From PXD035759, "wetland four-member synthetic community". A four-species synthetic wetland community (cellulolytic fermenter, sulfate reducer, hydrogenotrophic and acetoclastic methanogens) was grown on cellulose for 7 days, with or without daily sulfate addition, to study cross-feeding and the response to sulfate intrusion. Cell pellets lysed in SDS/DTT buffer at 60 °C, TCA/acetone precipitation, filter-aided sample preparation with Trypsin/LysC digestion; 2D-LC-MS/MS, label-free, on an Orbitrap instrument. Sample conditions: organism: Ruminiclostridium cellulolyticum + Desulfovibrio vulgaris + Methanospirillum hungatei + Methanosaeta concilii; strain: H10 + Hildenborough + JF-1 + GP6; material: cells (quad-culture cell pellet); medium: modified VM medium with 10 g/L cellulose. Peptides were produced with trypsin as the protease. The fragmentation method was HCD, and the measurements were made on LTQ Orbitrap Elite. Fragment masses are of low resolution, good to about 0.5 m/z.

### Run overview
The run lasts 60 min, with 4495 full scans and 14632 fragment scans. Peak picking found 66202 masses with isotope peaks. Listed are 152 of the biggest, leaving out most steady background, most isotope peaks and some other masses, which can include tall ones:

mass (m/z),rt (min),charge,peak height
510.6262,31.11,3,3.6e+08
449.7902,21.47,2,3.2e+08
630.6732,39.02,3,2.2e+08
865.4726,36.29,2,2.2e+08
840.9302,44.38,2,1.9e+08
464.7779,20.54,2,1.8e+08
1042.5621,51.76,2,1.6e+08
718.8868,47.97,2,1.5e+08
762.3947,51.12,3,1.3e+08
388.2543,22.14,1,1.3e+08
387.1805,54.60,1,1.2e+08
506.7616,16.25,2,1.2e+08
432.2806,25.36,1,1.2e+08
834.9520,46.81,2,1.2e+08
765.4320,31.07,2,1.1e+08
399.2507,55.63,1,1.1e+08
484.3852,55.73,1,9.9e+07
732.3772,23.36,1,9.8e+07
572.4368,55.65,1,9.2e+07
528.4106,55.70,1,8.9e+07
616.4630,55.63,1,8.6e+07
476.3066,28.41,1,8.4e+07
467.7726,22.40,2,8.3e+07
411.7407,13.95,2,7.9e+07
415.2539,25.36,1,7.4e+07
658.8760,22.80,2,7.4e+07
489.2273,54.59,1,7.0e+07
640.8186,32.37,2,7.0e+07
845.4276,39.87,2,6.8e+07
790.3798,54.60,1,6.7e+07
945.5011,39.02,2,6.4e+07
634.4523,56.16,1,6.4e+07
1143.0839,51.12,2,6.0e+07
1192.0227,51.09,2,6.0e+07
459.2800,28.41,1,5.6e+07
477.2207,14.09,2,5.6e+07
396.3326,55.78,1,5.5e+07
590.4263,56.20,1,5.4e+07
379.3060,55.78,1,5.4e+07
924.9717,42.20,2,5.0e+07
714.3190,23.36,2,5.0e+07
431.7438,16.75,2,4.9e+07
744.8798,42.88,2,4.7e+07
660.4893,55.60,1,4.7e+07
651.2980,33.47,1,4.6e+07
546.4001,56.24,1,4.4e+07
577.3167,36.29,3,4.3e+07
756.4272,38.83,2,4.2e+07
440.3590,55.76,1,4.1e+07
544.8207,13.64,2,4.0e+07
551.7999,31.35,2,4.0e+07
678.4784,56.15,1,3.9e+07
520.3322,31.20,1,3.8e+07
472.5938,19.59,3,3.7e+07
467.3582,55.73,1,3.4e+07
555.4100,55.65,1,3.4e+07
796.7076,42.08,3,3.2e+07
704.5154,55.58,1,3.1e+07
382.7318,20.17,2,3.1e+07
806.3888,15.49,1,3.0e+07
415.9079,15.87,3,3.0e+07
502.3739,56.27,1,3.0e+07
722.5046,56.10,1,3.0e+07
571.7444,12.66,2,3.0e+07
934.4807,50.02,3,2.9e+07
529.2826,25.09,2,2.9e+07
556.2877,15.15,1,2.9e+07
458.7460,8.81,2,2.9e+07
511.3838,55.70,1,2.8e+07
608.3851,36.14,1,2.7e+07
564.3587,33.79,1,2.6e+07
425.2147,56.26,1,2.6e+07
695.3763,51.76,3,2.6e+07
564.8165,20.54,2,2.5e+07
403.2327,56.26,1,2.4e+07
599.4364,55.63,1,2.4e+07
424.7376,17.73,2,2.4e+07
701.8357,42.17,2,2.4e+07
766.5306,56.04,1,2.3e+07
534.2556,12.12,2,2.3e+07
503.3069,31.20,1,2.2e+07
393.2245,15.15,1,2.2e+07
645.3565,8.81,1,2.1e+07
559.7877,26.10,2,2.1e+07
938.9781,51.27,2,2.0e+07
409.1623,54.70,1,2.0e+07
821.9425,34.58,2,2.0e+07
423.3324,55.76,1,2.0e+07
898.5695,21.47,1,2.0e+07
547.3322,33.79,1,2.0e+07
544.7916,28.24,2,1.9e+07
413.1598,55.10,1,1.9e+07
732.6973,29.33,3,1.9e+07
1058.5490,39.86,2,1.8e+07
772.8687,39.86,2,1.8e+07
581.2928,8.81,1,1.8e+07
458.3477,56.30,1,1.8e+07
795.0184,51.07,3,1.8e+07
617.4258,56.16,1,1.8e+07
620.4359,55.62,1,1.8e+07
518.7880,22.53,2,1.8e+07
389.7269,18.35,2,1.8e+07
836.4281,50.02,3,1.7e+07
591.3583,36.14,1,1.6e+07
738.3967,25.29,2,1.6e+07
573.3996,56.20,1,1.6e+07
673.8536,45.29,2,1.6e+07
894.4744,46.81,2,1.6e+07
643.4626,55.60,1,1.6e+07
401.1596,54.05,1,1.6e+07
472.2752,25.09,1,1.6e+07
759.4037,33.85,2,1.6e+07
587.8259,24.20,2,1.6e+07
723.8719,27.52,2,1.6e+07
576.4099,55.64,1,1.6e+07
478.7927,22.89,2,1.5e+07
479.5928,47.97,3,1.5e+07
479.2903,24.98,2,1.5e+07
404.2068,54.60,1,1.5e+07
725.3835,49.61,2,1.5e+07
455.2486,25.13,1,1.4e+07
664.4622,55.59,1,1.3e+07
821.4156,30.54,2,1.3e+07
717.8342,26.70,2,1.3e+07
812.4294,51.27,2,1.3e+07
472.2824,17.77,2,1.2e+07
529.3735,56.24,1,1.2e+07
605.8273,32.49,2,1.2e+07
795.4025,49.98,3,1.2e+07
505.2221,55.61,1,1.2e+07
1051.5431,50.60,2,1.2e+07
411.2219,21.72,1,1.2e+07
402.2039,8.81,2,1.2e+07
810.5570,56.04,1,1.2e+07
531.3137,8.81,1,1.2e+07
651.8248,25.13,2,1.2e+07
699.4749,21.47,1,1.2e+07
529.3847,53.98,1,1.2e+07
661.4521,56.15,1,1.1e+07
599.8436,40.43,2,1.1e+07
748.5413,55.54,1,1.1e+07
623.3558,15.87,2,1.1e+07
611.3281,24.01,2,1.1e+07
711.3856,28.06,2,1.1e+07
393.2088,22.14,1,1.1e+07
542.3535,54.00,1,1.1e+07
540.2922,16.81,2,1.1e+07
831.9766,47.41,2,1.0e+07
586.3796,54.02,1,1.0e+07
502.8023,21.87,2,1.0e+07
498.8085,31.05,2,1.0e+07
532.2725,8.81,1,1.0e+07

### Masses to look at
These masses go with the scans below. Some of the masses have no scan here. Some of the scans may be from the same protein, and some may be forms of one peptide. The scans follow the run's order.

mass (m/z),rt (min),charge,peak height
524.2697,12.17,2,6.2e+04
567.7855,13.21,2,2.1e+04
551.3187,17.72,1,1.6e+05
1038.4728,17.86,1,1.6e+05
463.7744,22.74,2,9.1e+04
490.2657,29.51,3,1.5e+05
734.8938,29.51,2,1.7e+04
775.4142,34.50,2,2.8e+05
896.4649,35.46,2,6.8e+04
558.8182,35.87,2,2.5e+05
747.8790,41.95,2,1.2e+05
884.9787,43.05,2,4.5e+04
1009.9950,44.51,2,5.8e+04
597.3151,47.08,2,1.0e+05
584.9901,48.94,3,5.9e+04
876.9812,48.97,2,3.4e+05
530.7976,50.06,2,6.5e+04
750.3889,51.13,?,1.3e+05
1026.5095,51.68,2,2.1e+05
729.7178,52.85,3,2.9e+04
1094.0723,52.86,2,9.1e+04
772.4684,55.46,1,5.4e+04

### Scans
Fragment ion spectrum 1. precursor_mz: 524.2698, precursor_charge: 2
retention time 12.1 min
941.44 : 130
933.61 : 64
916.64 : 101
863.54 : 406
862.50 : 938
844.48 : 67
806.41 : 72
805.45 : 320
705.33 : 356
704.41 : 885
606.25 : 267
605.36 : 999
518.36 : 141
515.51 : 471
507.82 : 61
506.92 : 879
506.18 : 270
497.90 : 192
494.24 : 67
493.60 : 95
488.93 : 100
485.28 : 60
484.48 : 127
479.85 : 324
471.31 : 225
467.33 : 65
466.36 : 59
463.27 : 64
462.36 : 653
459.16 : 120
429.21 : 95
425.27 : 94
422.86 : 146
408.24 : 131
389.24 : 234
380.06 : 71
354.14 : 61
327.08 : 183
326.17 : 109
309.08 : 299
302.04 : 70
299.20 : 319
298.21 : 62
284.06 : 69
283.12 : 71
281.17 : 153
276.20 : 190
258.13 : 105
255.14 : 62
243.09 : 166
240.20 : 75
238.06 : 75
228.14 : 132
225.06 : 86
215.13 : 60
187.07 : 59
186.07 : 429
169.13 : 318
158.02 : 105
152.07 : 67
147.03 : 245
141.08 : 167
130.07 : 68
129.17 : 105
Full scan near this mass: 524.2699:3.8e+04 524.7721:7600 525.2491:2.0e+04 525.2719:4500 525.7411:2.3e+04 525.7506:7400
Fragment annotation:
- y1 +K, 147.03
- y2 +E, 276.20
- y3 +I, 389.24
- y4 +E, 518.36
- y5 +S, 605.36
- y6 +V, 704.41
- y7 +T, 805.45
- y8 +G, 862.50
- y9++ +N, 488.93
- b2 +AN, 186.07
- b3 +G, 243.09
- y1-H2O, 129.17
- y2-H2O, 258.13
- y8-H2O, 844.48
- y8-H2O++, 422.86
- b2-NH3, 169.13
- b3-H2O, 225.06
- b4-H2O, 326.17
- b4-NH3, 327.08
- b5-H2O, 425.27
- a2, 158.02
- a3, 215.13
- p-H2O++, 515.51
- y5 M+1, 606.25
- y6 M+1, 705.33
- y7 M+1, 806.41
- y8 M+1, 863.54
Interpretation: ANGTVSEIEK
Estimated probability: 99%

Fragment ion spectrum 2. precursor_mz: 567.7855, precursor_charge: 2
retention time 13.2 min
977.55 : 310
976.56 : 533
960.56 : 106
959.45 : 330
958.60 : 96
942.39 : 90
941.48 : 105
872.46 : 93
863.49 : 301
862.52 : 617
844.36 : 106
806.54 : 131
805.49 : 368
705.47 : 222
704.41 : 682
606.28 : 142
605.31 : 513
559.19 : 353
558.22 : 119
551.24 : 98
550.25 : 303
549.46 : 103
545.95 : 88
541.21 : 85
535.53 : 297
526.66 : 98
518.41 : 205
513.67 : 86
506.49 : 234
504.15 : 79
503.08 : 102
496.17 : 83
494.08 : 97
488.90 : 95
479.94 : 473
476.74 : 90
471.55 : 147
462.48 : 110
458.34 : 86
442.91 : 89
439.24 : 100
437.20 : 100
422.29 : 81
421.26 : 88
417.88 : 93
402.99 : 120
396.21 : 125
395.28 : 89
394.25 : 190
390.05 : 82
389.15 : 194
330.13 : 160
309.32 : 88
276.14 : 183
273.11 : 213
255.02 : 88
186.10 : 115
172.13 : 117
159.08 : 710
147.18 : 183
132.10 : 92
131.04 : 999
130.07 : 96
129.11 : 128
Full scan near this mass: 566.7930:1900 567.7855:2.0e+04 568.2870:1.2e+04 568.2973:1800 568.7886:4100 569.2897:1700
Compared with scan 1, this peptide measures about 87.03 Da heavier. Recurring here: scan 1's y2, y3, y4, y5, y6, y7, y8 and y9++. Moved by the same mass: that scan's b2 to 273.11 (b3 here), b3 to 330.13 (b4 here).
Fragment annotation:
- y1 +K, 147.18
- y2 +E, 276.14
- y3 +I, 389.15
- y4 +E, 518.41
- y5 +S, 605.31
- y6 +V, 704.41
- y7 +T, 805.49
- y8 +G, 862.52
- y9 +N, 976.56
- y9++, 488.90
- b2 +SA, 159.08
- b3 +N, 273.11
- b4 +G, 330.13
- y1-H2O, 129.11
- y9-NH3, 959.45
- b3-H2O, 255.02
- a2, 131.04
- p-H2O++, 559.19
- y5 M+1, 606.28
- y6 M+1, 705.47
- y7 M+1, 806.54
- y8 M+1, 863.49
- y9-NH3 M+1, 960.56
- y9 M+1, 977.55
Interpretation: SANGTVSEIEK
Estimated probability: 99%

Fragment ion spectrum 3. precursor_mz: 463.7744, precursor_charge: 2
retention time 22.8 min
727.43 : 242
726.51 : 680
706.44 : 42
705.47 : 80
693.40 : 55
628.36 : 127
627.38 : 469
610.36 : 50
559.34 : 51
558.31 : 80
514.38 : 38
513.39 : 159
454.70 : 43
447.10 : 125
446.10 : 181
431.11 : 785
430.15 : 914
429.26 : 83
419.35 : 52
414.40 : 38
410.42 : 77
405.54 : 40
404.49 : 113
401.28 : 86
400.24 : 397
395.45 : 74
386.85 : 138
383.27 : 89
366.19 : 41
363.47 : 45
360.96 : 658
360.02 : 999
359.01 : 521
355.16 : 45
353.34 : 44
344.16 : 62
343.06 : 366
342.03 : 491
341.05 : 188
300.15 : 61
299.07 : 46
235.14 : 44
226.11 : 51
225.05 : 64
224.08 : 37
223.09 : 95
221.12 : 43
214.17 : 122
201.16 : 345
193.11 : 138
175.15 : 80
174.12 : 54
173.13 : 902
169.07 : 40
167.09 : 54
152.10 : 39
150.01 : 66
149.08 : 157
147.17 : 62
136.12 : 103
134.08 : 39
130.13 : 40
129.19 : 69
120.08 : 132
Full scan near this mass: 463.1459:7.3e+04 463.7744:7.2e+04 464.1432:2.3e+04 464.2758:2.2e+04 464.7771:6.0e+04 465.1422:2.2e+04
Fragment annotation:
- y1 +R, 175.15
- y3 +AL, 359.01
- y4 +A, 430.15
- b2 +AG, 129.19
- b4 +GL, 299.07
- b5 +T, 400.24
- y3-H2O, 341.05
- y6-H2O, 610.36
- b5 M+1, 401.28
Interpretation: AGGLTPAALR
Estimated probability: 45%

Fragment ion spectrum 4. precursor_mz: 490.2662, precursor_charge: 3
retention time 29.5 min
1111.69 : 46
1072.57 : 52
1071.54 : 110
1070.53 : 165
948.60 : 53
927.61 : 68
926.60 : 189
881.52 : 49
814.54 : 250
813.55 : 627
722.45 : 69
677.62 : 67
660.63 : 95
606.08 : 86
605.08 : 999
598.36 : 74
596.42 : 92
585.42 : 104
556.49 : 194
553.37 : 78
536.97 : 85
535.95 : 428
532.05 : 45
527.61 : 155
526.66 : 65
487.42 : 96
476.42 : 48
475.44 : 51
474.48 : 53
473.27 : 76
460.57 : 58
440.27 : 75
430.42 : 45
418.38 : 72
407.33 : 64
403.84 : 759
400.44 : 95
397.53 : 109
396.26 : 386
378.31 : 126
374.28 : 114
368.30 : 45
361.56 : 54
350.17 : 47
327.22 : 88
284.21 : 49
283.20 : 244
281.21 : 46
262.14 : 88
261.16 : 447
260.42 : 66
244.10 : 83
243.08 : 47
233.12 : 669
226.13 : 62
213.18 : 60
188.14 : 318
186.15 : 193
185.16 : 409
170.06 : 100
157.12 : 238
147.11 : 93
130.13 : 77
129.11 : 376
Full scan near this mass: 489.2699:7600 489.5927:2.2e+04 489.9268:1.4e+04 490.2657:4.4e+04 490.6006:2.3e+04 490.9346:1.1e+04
Fragment annotation:
- y1 +K, 147.11
- y3 +LN, 374.28
- y4 +I, 487.42
- y7 +PND, 813.55
- y7++, 407.33
- y8 +L, 926.60
- y10 +GK, 1111.69
- y10++, 556.49
- y11+++ +P, 403.84
- y1-H2O, 129.11
- y5-NH3, 585.42
- y12-H2O++, 660.63
- b7-H2O++, 368.30
- a2, 233.12
- b2 or y2, 261.16
- y11++ or b11++, 605.08
- y7 M+1, 814.54
- y8 M+1, 927.61
Interpretation: MEPGKLPNDILNK
Estimated probability: 99%

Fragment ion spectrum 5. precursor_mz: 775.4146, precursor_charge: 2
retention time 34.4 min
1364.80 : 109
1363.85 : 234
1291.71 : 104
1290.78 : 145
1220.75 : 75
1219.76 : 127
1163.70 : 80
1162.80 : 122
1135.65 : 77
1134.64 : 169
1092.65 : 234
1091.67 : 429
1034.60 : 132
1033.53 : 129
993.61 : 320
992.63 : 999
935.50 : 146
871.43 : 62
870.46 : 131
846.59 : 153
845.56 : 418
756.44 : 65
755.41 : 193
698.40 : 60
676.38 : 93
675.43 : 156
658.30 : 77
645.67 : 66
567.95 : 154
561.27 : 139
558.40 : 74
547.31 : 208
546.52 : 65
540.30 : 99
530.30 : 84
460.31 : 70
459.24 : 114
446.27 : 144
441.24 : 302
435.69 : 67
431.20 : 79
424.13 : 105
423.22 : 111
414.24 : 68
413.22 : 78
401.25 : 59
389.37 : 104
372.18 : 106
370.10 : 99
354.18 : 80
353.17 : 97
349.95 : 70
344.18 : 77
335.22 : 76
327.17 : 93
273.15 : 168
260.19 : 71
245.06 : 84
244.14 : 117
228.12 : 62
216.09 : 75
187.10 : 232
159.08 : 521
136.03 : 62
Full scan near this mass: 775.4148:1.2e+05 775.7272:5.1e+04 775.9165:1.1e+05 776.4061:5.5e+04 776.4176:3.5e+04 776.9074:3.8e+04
Fragment annotation:
- y2 +IK, 260.19
- y3 +E, 389.37
- y4 +G, 446.27
- y5 +T, 547.31
- y6 +Q, 675.43
- y8 +AV, 845.56
- y8++, 423.22
- y9 +F, 992.63
- y10 +V, 1091.67
- y10++, 546.52
- y11 +A, 1162.80
- y12 +G, 1219.76
- y14 +GS, 1363.85
- b2 +SV, 187.10
- b3 +G, 244.14
- b6 +SGA, 459.24
- b7 +V, 558.40
- b14, 1290.78
- y3-NH3, 372.18
- y6-NH3, 658.30
- b5-H2O, 370.10
- b6-H2O, 441.24
- b7-H2O, 540.30
- a2, 159.08
- a3, 216.09
- a6, 431.20
- a7 or y5-NH3, 530.30
- y8 M+1, 846.59
- y9 M+1, 993.61
- y10 M+1, 1092.65
- y11 M+1, 1163.70
- y12 M+1, 1220.75
- b14 M+1, 1291.71
- y14 M+1, 1364.80
Interpretation: SVGSGAVFAVQTGEIK
Estimated probability: 99%

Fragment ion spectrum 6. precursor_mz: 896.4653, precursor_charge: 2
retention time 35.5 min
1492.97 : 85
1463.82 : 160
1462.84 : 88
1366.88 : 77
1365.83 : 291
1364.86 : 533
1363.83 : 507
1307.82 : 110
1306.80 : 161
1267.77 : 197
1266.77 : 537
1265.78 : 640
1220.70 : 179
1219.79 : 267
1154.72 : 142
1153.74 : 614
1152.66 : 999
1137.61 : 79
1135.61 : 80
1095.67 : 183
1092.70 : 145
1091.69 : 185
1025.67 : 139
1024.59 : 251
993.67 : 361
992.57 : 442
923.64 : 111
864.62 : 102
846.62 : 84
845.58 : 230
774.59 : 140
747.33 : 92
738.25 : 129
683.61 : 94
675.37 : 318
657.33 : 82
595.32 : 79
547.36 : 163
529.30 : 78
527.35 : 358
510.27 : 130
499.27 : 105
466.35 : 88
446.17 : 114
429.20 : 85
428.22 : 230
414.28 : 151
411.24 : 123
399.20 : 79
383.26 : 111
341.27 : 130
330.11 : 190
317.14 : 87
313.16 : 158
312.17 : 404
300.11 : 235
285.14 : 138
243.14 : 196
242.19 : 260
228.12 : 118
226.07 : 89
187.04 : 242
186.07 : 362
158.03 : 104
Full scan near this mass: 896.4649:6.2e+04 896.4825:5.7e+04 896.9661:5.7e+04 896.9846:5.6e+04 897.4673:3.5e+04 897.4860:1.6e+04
Compared with scan 5, the neutral mass is about 242.10 Da heavier. The peaks in common include scan 5's y4, y5, y6, y8, y9, y10, y12 and y14.
Fragment annotation:
- y4, 446.17
- y5 +T, 547.36
- y6 +Q, 675.37
- y7 +V, 774.59
- y8 +A, 845.58
- y9 +F, 992.57
- y10 +V, 1091.69
- y12 +GA, 1219.79
- y13 +S, 1306.80
- y14 +G, 1363.83
- y15 +V, 1462.84
- b2 +NA, 186.07
- b4 +GS, 330.11
- y2-H2O, 242.19
- y4-H2O, 428.22
- y5-H2O, 529.30
- y6-H2O, 657.33
- b3-NH3, 226.07
- b4-H2O, 312.17
- b5-H2O, 411.24
- a2, 158.03
- y8 M+1, 846.62
- y10 M+1, 1092.70
- y12 M+1, 1220.70
- y13 M+1, 1307.82
- y14 M+1, 1364.86
Interpretation: NAGSVGSGAVFAVQTGEIK
Estimated probability: 99%

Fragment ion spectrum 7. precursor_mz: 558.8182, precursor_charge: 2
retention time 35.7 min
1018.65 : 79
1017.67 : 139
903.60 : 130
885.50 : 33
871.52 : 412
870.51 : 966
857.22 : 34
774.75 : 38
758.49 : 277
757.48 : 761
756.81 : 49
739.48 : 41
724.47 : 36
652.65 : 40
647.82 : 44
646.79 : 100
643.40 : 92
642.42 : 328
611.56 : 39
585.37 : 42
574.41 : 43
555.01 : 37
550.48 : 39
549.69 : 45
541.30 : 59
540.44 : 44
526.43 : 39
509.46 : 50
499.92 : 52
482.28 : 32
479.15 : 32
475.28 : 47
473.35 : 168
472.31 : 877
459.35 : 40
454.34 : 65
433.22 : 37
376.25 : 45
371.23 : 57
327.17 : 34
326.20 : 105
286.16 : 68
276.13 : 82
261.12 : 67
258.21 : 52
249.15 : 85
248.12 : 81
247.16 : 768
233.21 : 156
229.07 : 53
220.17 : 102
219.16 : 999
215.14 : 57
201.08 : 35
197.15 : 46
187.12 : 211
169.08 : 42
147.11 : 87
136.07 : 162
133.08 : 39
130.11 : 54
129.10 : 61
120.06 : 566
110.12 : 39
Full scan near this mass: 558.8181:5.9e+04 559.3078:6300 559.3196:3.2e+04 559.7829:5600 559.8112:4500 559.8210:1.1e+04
Fragment annotation:
- y1 +K, 147.11
- y2 +E, 276.13
- y4 +PV, 472.31
- y5 +I, 585.37
- y6 +G, 642.42
- y7 +D, 757.48
- y8 +I, 870.51
- y9 +F, 1017.67
- y9++, 509.46
- b2 +VF, 247.16
- b4 +ID, 475.28
- y1-H2O, 129.10
- y2-H2O, 258.21
- y4-H2O, 454.34
- y7-H2O, 739.48
- b2-H2O, 229.07
- b7-H2O, 724.47
- a2, 219.16
- immonium F, 120.06
- y4 M+1, 473.35
- y6 M+1, 643.40
- y7 M+1, 758.49
- y8 M+1, 871.52
- y9 M+1, 1018.65
Interpretation: VFIDGIPVEK
Estimated probability: 99%

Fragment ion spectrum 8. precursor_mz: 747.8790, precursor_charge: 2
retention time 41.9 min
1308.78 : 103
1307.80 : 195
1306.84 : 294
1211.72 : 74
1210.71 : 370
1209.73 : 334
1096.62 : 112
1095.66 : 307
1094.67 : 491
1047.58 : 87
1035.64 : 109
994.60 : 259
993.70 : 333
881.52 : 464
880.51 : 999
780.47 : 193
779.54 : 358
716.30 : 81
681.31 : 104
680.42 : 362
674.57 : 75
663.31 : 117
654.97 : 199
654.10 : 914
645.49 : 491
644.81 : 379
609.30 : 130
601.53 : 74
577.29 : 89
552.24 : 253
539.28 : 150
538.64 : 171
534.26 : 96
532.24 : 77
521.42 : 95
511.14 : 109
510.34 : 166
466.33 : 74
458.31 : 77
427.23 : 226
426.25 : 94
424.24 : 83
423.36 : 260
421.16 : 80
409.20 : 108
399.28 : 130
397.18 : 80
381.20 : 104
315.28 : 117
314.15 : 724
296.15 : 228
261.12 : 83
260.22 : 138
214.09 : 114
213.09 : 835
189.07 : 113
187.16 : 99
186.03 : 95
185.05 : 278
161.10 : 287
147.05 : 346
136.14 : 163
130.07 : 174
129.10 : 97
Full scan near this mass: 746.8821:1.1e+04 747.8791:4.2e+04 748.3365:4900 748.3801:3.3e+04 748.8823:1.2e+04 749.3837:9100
Fragment annotation:
- y1 +K, 147.05
- y2 +I, 260.22
- y3 +Y, 423.36
- y4 +E, 552.24
- y5 +Q, 680.42
- y6 +V, 779.54
- y7 +T, 880.51
- y8 +L, 993.70
- y9 +T, 1094.67
- y10 +D, 1209.73
- y11 +P, 1306.84
- y11++, 654.10
- b2 +GM, 189.07
- b7, 716.30
- y1-H2O, 129.10
- y1-NH3, 130.07
- y5-NH3, 663.31
- a2, 161.10
- immonium Y, 136.14
- y3 M+1, 424.24
- y5 M+1, 681.31
- y6 M+1, 780.47
- y7 M+1, 881.52
- y8 M+1, 994.60
- y9 M+1, 1095.66
- y11 M+1, 1307.80
Interpretation: GMPDTLTVQEYIK
Estimated probability: 99%

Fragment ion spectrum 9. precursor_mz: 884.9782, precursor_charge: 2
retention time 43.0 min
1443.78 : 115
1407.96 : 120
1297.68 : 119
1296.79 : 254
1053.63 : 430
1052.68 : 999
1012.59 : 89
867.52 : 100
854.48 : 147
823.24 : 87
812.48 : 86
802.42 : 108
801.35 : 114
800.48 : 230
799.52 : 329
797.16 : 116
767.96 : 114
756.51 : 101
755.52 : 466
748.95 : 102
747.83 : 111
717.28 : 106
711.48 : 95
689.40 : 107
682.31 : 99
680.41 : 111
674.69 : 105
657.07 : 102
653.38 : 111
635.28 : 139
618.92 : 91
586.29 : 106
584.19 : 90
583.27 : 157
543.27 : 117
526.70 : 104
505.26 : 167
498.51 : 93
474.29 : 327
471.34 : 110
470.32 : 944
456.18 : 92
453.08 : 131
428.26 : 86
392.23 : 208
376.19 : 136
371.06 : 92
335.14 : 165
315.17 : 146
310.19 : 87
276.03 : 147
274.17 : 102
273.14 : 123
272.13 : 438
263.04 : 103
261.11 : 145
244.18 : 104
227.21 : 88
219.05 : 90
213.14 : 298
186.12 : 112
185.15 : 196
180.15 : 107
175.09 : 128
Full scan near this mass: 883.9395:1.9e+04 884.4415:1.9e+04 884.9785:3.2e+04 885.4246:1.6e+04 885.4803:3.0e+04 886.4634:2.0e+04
Fragment annotation:
- y1 +R, 175.09
- y2 +V, 274.17
- y4 +PV, 470.32
- y7 +GLD, 755.52
- y8 +V, 854.48
- y10 +PT, 1052.68
- y12 +DE, 1296.79
- y13 +M(ox), 1443.78
- b2 +LV, 213.14
- b6, 717.28
- y6-H2O, 680.41
- a2, 185.15
- a6, 689.40
- y4 M+1, 471.34
- y7 M+1, 756.51
- y10 M+1, 1053.63
- y12 M+1, 1297.68
Interpretation: LVIM(ox)DEPTVGLDPVVR
Estimated probability: 99%

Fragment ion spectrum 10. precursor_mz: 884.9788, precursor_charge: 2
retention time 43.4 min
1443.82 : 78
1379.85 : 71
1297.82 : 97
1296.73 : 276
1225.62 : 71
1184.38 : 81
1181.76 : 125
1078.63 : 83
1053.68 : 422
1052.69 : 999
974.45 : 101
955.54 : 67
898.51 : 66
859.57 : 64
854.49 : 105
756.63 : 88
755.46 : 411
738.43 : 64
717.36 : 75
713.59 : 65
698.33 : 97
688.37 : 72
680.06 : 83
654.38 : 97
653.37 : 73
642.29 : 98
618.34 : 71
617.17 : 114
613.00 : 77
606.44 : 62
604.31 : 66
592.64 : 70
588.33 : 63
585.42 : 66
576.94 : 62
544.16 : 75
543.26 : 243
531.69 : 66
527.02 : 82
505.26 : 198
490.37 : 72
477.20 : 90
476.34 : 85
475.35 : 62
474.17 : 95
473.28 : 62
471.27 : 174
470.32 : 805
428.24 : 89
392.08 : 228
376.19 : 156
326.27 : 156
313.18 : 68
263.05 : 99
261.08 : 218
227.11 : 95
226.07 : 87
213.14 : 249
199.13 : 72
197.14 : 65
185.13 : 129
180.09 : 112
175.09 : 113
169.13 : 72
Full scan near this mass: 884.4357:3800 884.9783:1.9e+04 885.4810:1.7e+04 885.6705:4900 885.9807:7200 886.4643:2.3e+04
The same precursor as scan 9 and at about the same time. Shared peaks include scan 9's b6, y1, y4, y7, y8, y10, y12 and y13.
Fragment annotation:
- y1 +R, 175.09
- y4 +PVV, 470.32
- y5 +D, 585.42
- y6 +L, 698.33
- y7 +G, 755.46
- y8 +V, 854.49
- y8++, 428.24
- y9 +T, 955.54
- y10 +P, 1052.69
- y10++, 527.02
- y11 +E, 1181.76
- y12 +D, 1296.73
- y13 +M(ox), 1443.82
- b2 +LV, 213.14
- b3 +I, 326.27
- b4 +M(ox), 473.28
- b5 +D, 588.33
- b6 +E, 717.36
- y7-NH3, 738.43
- a2, 185.13
- y4 M+1, 471.27
- y7 M+1, 756.63
- y10 M+1, 1053.68
- y12 M+1, 1297.82
Interpretation: LVIM(ox)DEPTVGLDPVVR
Estimated probability: 99%

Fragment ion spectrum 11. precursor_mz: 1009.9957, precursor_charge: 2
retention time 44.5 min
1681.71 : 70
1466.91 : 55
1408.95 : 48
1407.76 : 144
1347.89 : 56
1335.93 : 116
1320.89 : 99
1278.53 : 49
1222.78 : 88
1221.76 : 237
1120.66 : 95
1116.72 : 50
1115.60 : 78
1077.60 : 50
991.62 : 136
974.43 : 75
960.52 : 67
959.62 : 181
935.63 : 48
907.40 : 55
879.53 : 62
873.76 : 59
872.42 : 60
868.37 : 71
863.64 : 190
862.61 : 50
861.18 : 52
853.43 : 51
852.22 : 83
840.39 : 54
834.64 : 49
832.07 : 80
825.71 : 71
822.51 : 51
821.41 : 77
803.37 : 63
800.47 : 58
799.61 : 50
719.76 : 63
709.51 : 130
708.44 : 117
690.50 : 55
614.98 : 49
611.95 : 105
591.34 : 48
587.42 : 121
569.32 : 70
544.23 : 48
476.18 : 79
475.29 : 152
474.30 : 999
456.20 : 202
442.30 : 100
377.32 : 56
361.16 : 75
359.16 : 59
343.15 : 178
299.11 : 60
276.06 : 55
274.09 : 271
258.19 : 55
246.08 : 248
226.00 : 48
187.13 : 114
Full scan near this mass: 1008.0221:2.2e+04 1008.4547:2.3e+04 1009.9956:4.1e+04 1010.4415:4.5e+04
Fragment annotation: no assignments
Interpretation: unknown

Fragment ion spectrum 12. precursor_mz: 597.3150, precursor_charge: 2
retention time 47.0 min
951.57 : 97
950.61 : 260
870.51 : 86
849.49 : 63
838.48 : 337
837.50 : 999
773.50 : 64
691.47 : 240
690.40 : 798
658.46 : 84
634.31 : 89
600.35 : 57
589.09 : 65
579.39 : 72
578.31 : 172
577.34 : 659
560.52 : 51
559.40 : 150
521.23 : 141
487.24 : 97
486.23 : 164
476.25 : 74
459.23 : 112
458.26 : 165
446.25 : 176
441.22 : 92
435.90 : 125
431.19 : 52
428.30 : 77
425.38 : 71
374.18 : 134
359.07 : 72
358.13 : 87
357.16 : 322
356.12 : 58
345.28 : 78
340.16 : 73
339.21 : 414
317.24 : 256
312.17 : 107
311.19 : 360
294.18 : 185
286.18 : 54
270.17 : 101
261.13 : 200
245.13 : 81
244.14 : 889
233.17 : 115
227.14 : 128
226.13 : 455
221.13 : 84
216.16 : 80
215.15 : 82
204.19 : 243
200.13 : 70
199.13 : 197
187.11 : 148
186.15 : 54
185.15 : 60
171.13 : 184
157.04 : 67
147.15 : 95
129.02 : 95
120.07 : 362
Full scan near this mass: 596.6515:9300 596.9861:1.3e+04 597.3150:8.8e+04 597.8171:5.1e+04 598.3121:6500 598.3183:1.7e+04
Fragment annotation:
- y1 +K, 147.15
- y2 +G, 204.19
- y3 +I, 317.24
- y4 +E, 446.25
- y5 +M, 577.34
- y6 +I, 690.40
- y7 +F, 837.50
- y8 +I, 950.61
- b2 +EN, 244.14
- b3 +I, 357.16
- y2-NH3, 187.11
- y4-H2O, 428.30
- b2-H2O, 226.13
- b3-H2O, 339.21
- b4-H2O, 486.23
- b5-NH3, 600.35
- a4, 476.25
- a7, 849.49
- immonium F, 120.07
- b3 M+1, 358.13
- y5 M+1, 578.31
- y6 M+1, 691.47
- y7 M+1, 838.48
- y8 M+1, 951.57
Interpretation: ENIFIMEIGK
Estimated probability: 99%

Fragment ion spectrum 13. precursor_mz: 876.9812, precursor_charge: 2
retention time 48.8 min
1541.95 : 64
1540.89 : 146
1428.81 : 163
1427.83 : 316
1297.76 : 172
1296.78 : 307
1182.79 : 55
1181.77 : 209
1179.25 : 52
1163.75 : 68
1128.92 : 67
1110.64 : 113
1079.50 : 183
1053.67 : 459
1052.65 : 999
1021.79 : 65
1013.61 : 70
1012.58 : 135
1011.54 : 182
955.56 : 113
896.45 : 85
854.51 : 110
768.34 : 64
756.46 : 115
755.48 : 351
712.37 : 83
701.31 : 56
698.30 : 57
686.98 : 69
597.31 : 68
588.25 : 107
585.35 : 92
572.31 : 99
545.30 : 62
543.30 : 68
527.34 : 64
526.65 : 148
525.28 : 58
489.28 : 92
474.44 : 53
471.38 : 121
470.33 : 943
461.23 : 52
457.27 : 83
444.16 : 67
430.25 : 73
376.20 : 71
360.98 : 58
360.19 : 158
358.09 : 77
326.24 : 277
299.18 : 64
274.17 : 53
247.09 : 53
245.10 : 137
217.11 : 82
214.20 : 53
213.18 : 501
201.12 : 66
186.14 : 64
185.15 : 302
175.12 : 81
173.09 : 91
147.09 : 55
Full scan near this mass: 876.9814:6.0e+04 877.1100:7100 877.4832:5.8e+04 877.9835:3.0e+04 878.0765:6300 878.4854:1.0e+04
Relative to scan 9, the neutral mass is about 15.99 Da lighter. Shared peaks include that scan's b2, y1, y2, y4, y7, y8, y10 and y12. Shifted by that mass: scan 9's b6 to 701.31, y13 to 1427.83.
Fragment annotation:
- y1 +R, 175.12
- y2 +V, 274.17
- y4 +PV, 470.33
- y5 +D, 585.35
- y7 +GL, 755.48
- y8 +V, 854.51
- y9 +T, 955.56
- y10 +P, 1052.65
- y11 +E, 1181.77
- y12 +D, 1296.78
- y13 +M, 1427.83
- y14 +I, 1540.89
- b2 +LV, 213.18
- b3 +I, 326.24
- b4 +M, 457.27
- b5 +D, 572.31
- b6 +E, 701.31
- y11-H2O, 1163.75
- a2, 185.15
- y4 M+1, 471.38
- y7 M+1, 756.46
- y10 M+1, 1053.67
- y11 M+1, 1182.79
- y12 M+1, 1297.76
- y13 M+1, 1428.81
- y14 M+1, 1541.95
Interpretation: LVIMDEPTVGLDPVVR
Estimated probability: 99%

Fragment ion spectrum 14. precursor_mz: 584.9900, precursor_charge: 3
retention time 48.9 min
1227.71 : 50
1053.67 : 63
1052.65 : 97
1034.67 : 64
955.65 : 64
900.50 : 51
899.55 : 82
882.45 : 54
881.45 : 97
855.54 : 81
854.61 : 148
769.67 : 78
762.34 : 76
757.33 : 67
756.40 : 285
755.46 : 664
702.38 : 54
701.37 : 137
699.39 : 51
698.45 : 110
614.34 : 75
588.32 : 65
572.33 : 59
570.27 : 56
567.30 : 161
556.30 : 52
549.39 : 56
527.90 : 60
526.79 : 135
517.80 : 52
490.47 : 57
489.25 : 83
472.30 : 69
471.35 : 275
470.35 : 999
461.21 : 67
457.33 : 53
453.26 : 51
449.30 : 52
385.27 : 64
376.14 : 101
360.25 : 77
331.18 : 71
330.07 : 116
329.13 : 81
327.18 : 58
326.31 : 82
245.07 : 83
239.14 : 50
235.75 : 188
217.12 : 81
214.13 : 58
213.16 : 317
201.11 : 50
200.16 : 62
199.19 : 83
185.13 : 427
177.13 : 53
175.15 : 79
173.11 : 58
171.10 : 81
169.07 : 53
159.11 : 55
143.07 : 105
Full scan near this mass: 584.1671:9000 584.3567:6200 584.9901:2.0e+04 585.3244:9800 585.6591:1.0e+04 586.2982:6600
The same neutral mass as scan 13, at another charge and at about the same time. Recurring here: that scan's b5, b6, y1, y4, y7, y8, y9 and y10.
Fragment annotation:
- y1 +R, 175.15
- y4 +PVV, 470.35
- y4++, 235.75
- y6 +LD, 698.45
- y7 +G, 755.46
- y8 +V, 854.61
- y9 +T, 955.65
- y10 +P, 1052.65
- y10++, 526.79
- b2 +LV, 213.16
- b3 +I, 326.31
- b4 +M, 457.33
- b5 +D, 572.33
- b6 +E, 701.37
- b8 +PT, 899.55
- y5-H2O, 567.30
- y10-H2O, 1034.67
- y10-H2O++, 517.80
- b8-H2O, 881.45
- a2, 185.13
- y4 M+1, 471.35
- y6 M+1, 699.39
- b6 M+1, 702.38
- y7 M+1, 756.40
- y8 M+1, 855.54
- b8-H2O M+1, 882.45
- b8 M+1, 900.50
- y10 M+1, 1053.67
Interpretation: LVIMDEPTVGLDPVVR
Estimated probability: 99%

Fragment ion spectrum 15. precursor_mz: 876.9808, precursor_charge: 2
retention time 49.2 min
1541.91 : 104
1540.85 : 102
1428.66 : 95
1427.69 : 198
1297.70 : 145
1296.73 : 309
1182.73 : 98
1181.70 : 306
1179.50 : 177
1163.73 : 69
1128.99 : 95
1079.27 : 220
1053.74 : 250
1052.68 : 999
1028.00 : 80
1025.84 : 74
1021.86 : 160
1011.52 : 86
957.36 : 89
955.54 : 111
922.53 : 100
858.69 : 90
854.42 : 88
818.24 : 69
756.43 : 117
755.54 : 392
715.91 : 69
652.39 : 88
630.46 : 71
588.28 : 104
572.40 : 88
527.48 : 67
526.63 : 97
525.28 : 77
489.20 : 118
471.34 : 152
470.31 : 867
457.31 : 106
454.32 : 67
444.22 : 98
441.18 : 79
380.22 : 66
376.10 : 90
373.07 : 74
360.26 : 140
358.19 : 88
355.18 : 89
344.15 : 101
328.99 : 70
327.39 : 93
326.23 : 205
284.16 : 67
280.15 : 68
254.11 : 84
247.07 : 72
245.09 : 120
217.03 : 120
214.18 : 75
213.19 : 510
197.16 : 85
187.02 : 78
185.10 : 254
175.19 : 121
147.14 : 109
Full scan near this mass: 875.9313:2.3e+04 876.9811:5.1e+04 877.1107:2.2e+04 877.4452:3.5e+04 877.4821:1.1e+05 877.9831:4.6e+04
Same precursor as scan 13 and at about the same time. The peaks in common include scan 13's y7, y8, y9, y10, y11, y12, y13 and y14.
Fragment annotation:
- y1 +R, 175.19
- y4 +PVV, 470.31
- y7 +GLD, 755.54
- y8 +V, 854.42
- y9 +T, 955.54
- y10 +P, 1052.68
- y11 +E, 1181.70
- y12 +D, 1296.73
- y13 +M, 1427.69
- y14 +I, 1540.85
- b2 +LV, 213.19
- b3 +I, 326.23
- b4 +M, 457.31
- b5 +D, 572.40
- y3-H2O, 355.18
- y11-H2O, 1163.73
- a2, 185.10
- y4 M+1, 471.34
- y7 M+1, 756.43
- y10 M+1, 1053.74
- y11 M+1, 1182.73
- y12 M+1, 1297.70
- y13 M+1, 1428.66
- y14 M+1, 1541.91
Interpretation: LVIMDEPTVGLDPVVR
Estimated probability: 99%

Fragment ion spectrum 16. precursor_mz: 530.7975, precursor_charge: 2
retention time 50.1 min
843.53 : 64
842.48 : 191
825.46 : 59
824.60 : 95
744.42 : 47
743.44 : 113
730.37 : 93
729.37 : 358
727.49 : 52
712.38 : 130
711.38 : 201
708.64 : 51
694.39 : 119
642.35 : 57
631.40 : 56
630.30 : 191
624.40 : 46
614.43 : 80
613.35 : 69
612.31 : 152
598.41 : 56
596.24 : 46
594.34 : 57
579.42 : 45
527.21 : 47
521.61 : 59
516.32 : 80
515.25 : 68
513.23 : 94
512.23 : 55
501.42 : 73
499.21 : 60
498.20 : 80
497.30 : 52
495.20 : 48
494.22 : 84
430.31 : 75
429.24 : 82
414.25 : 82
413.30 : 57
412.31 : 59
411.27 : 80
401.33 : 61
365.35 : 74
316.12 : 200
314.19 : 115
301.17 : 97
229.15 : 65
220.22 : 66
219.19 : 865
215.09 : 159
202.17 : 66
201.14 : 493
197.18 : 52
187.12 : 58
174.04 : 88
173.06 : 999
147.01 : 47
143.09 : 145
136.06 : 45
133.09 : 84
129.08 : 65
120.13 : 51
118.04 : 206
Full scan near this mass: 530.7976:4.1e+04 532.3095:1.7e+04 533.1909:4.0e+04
Fragment annotation:
- y1 +V, 118.04
- y2 +T, 219.19
- b2 +TV, 201.14
- b3 +D, 316.12
- b4 +I, 429.24
- b5 +S, 516.32
- b6 +N, 630.30
- b7 +V, 729.37
- b8 +L, 842.48
- y3-H2O, 314.19
- y4-NH3, 414.25
- y6-H2O, 614.43
- y7-H2O, 727.49
- b4-H2O, 411.27
- b5-H2O, 498.20
- b6-H2O, 612.31
- b7-H2O, 711.38
- a2, 173.06
- a4, 401.33
- b6 M+1, 631.40
- b7 M+1, 730.37
Interpretation: TVDISNVLTV
Estimated probability: 99%

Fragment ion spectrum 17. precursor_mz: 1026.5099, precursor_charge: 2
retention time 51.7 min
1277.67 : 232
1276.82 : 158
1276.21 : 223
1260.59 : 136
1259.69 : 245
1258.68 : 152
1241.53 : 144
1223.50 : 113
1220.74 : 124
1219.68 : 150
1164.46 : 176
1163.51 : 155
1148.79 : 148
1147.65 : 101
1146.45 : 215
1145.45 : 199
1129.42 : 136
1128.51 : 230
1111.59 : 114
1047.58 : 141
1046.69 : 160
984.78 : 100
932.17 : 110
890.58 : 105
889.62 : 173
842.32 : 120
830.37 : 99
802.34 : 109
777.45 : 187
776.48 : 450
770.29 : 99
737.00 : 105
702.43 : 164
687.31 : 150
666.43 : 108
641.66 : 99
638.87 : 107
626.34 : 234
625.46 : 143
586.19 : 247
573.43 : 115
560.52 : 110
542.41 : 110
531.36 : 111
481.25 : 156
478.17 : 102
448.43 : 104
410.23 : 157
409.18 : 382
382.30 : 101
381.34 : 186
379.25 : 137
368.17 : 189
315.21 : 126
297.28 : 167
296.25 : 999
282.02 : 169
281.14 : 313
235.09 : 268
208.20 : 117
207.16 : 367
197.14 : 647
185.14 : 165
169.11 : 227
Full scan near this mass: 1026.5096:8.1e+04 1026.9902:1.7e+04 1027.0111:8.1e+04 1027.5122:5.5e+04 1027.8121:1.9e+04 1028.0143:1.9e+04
Fragment annotation:
- y2 +FD, 281.14
- y3 +S, 368.17
- y4 +I, 481.25
- y7 +PVV, 776.48
- y8 +I, 889.62
- b12, 1163.51
- b2-NH3, 169.11
- b6-NH3, 586.19
- b12-H2O, 1145.45
- b12-NH3, 1146.45
- b13-H2O, 1258.68
- b13-NH3, 1259.69
- y7 M+1, 777.45
- y8 M+1, 890.58
- b12-NH3 M+1, 1147.65
- b13-NH3 M+1, 1260.59
Interpretation: ANTTNTGSSETVIPVVISFD
Estimated probability: 90%

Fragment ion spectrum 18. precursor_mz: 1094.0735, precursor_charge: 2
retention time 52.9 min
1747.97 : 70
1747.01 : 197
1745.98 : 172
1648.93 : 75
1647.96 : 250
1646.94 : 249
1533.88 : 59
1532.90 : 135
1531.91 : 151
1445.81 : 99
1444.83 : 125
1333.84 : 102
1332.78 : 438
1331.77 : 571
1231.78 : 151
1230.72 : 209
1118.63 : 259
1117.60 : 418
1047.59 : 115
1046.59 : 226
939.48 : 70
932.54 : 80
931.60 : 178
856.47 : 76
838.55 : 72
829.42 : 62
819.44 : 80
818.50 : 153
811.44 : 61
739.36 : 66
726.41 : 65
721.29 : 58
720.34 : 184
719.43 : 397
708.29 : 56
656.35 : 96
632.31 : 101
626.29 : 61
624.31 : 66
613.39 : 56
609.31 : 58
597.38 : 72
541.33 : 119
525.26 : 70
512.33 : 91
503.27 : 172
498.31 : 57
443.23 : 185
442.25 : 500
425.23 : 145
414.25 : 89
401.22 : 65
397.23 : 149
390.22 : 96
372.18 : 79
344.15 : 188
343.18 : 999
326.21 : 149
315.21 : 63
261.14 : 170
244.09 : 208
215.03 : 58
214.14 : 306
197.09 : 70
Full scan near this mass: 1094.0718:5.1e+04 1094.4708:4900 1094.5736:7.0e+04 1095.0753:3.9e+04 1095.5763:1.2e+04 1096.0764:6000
Fragment annotation:
- y2 +NK, 261.14
- y3 +E, 390.22
- y4 +L, 503.27
- y5 +E, 632.31
- y6 +S, 719.43
- y7 +V, 818.50
- y8 +L, 931.60
- y9 +D, 1046.59
- y10 +A, 1117.60
- y11 +L, 1230.72
- y12 +T, 1331.77
- y13 +I, 1444.83
- y14 +S, 1531.91
- y15 +D, 1646.94
- y16 +V, 1745.98
- b2 +VN, 214.14
- b3 +E, 343.18
- b4 +V, 442.25
- b5 +V, 541.33
- b6 +D, 656.35
- b8 +SI, 856.47
- y2-NH3, 244.09
- y3-H2O, 372.18
- b2-NH3, 197.09
- b3-NH3, 326.21
- b4-NH3, 425.23
- b7-NH3, 726.41
- b8-H2O, 838.55
- b9-H2O, 939.48
- a3, 315.21
- a4, 414.25
- b4 M+1, 443.23
- y6 M+1, 720.34
- y7 M+1, 819.44
- y8 M+1, 932.54
- y9 M+1, 1047.59
- y10 M+1, 1118.63
- y11 M+1, 1231.78
- y12 M+1, 1332.78
- y13 M+1, 1445.81
- y14 M+1, 1532.90
- y15 M+1, 1647.96
- y16 M+1, 1747.01
Interpretation: VNEVVDSITLADLVSELENK
Estimated probability: 99%

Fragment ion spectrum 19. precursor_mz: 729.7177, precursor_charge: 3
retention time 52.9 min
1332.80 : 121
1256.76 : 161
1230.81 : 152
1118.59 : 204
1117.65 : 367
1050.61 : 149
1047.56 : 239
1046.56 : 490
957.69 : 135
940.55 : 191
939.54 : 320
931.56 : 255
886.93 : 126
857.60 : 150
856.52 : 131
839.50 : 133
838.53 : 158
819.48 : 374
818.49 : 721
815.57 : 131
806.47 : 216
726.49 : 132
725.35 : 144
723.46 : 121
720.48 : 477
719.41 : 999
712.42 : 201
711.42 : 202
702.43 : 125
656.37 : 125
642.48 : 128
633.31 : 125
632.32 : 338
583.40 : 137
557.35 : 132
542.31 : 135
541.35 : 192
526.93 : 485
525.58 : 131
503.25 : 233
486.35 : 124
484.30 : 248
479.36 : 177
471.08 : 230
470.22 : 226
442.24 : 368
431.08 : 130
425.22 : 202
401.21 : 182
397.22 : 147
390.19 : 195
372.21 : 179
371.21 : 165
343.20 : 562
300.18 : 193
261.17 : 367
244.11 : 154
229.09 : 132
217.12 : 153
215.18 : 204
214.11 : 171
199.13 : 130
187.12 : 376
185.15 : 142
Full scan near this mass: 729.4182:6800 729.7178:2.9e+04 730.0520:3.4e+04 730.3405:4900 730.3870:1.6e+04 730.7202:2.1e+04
Same neutral mass as scan 18, in a different charge state and at about the same time. Shared peaks include scan 18's y4, y5, y6, y7, y8, y9, y10 and y11.
Fragment annotation:
- y2 +NK, 261.17
- y3 +E, 390.19
- y4 +L, 503.25
- y5 +E, 632.32
- y6 +S, 719.41
- y7 +V, 818.49
- y8 +L, 931.56
- y9 +D, 1046.56
- y10 +A, 1117.65
- y11 +L, 1230.81
- b2 +VN, 214.11
- b3 +E, 343.20
- b4 +V, 442.24
- b5 +V, 541.35
- b6 +D, 656.37
- b8 +SI, 856.52
- b12, 1256.76
- b4-NH3, 425.22
- b7-H2O, 725.35
- b8-H2O, 838.53
- b9-H2O, 939.54
- b10-H2O++, 526.93
- y3-H2O or b7++, 372.21
- y5 M+1, 633.31
- y6 M+1, 720.48
- y7 M+1, 819.48
- b9-H2O M+1, 940.55
- y9 M+1, 1047.56
- y10 M+1, 1118.59
Interpretation: VNEVVDSITLADLVSELENK
Estimated probability: 99%

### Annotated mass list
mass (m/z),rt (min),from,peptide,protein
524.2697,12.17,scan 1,ANGTVSEIEK,"Efflux transporter, RND family, MFP subunit (B8I6F8)"
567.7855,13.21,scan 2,SANGTVSEIEK,"Efflux transporter, RND family, MFP subunit (B8I6F8)"
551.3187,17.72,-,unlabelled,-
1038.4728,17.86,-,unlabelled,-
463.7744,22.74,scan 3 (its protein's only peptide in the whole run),AGGLTPAALR (only a guess),"Sigma-54 dependent transcriptional regulator (Q726G6), if the peptide is right (rests on one peptide)"
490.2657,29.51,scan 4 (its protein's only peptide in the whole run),MEPGKLPNDILNK,AIR synthase related protein domain protein (B8I2N9) (rests on one peptide)
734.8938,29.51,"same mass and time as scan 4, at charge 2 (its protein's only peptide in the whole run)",MEPGKLPNDILNK,AIR synthase related protein domain protein (B8I2N9) (rests on one peptide)
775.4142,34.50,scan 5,SVGSGAVFAVQTGEIK,"Efflux transporter, RND family, MFP subunit (B8I6F8)"
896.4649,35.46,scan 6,NAGSVGSGAVFAVQTGEIK,"Efflux transporter, RND family, MFP subunit (B8I6F8)"
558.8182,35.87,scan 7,VFIDGIPVEK,ABC transporter related (B8I968)
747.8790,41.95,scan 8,GMPDTLTVQEYIK,ABC transporter related (B8I968)
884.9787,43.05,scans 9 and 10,LVIM(ox)DEPTVGLDPVVR,ABC transporter related (B8I968)
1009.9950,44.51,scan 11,unlabelled,-
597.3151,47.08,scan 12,ENIFIMEIGK,rnj
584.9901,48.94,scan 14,LVIMDEPTVGLDPVVR,ABC transporter related (B8I968)
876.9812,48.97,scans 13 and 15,LVIMDEPTVGLDPVVR,ABC transporter related (B8I968)
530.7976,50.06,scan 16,TVDISNVLTV,"Efflux transporter, RND family, MFP subunit (B8I6F8)"
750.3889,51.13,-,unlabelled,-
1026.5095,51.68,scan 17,ANTTNTGSSETVIPVVISFD,"Efflux transporter, RND family, MFP subunit (B8I6F8)"
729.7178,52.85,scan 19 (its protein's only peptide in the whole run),VNEVVDSITLADLVSELENK,"Transcriptional regulator, BadM/Rrf2 family (B8I3D8) (rests on one peptide)"
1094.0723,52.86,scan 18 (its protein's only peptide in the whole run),VNEVVDSITLADLVSELENK,"Transcriptional regulator, BadM/Rrf2 family (B8I3D8) (rests on one peptide)"
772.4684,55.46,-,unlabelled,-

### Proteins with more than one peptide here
- Scans 1, 2, 5, 6, 16 and 17: 6 peptides of Efflux transporter, RND family, MFP subunit (Ccel_0468, B8I6F8). These scans cover residues 26-44, 53-63, 328-347 and 365-374 of its 445 residues.
- Scans 7, 8, 9, 10, 13, 14 and 15: 3 peptides of ABC transporter related (Ccel_0966, B8I968). These scans cover residues 60-69, 85-97 and 150-165 of its 310 residues.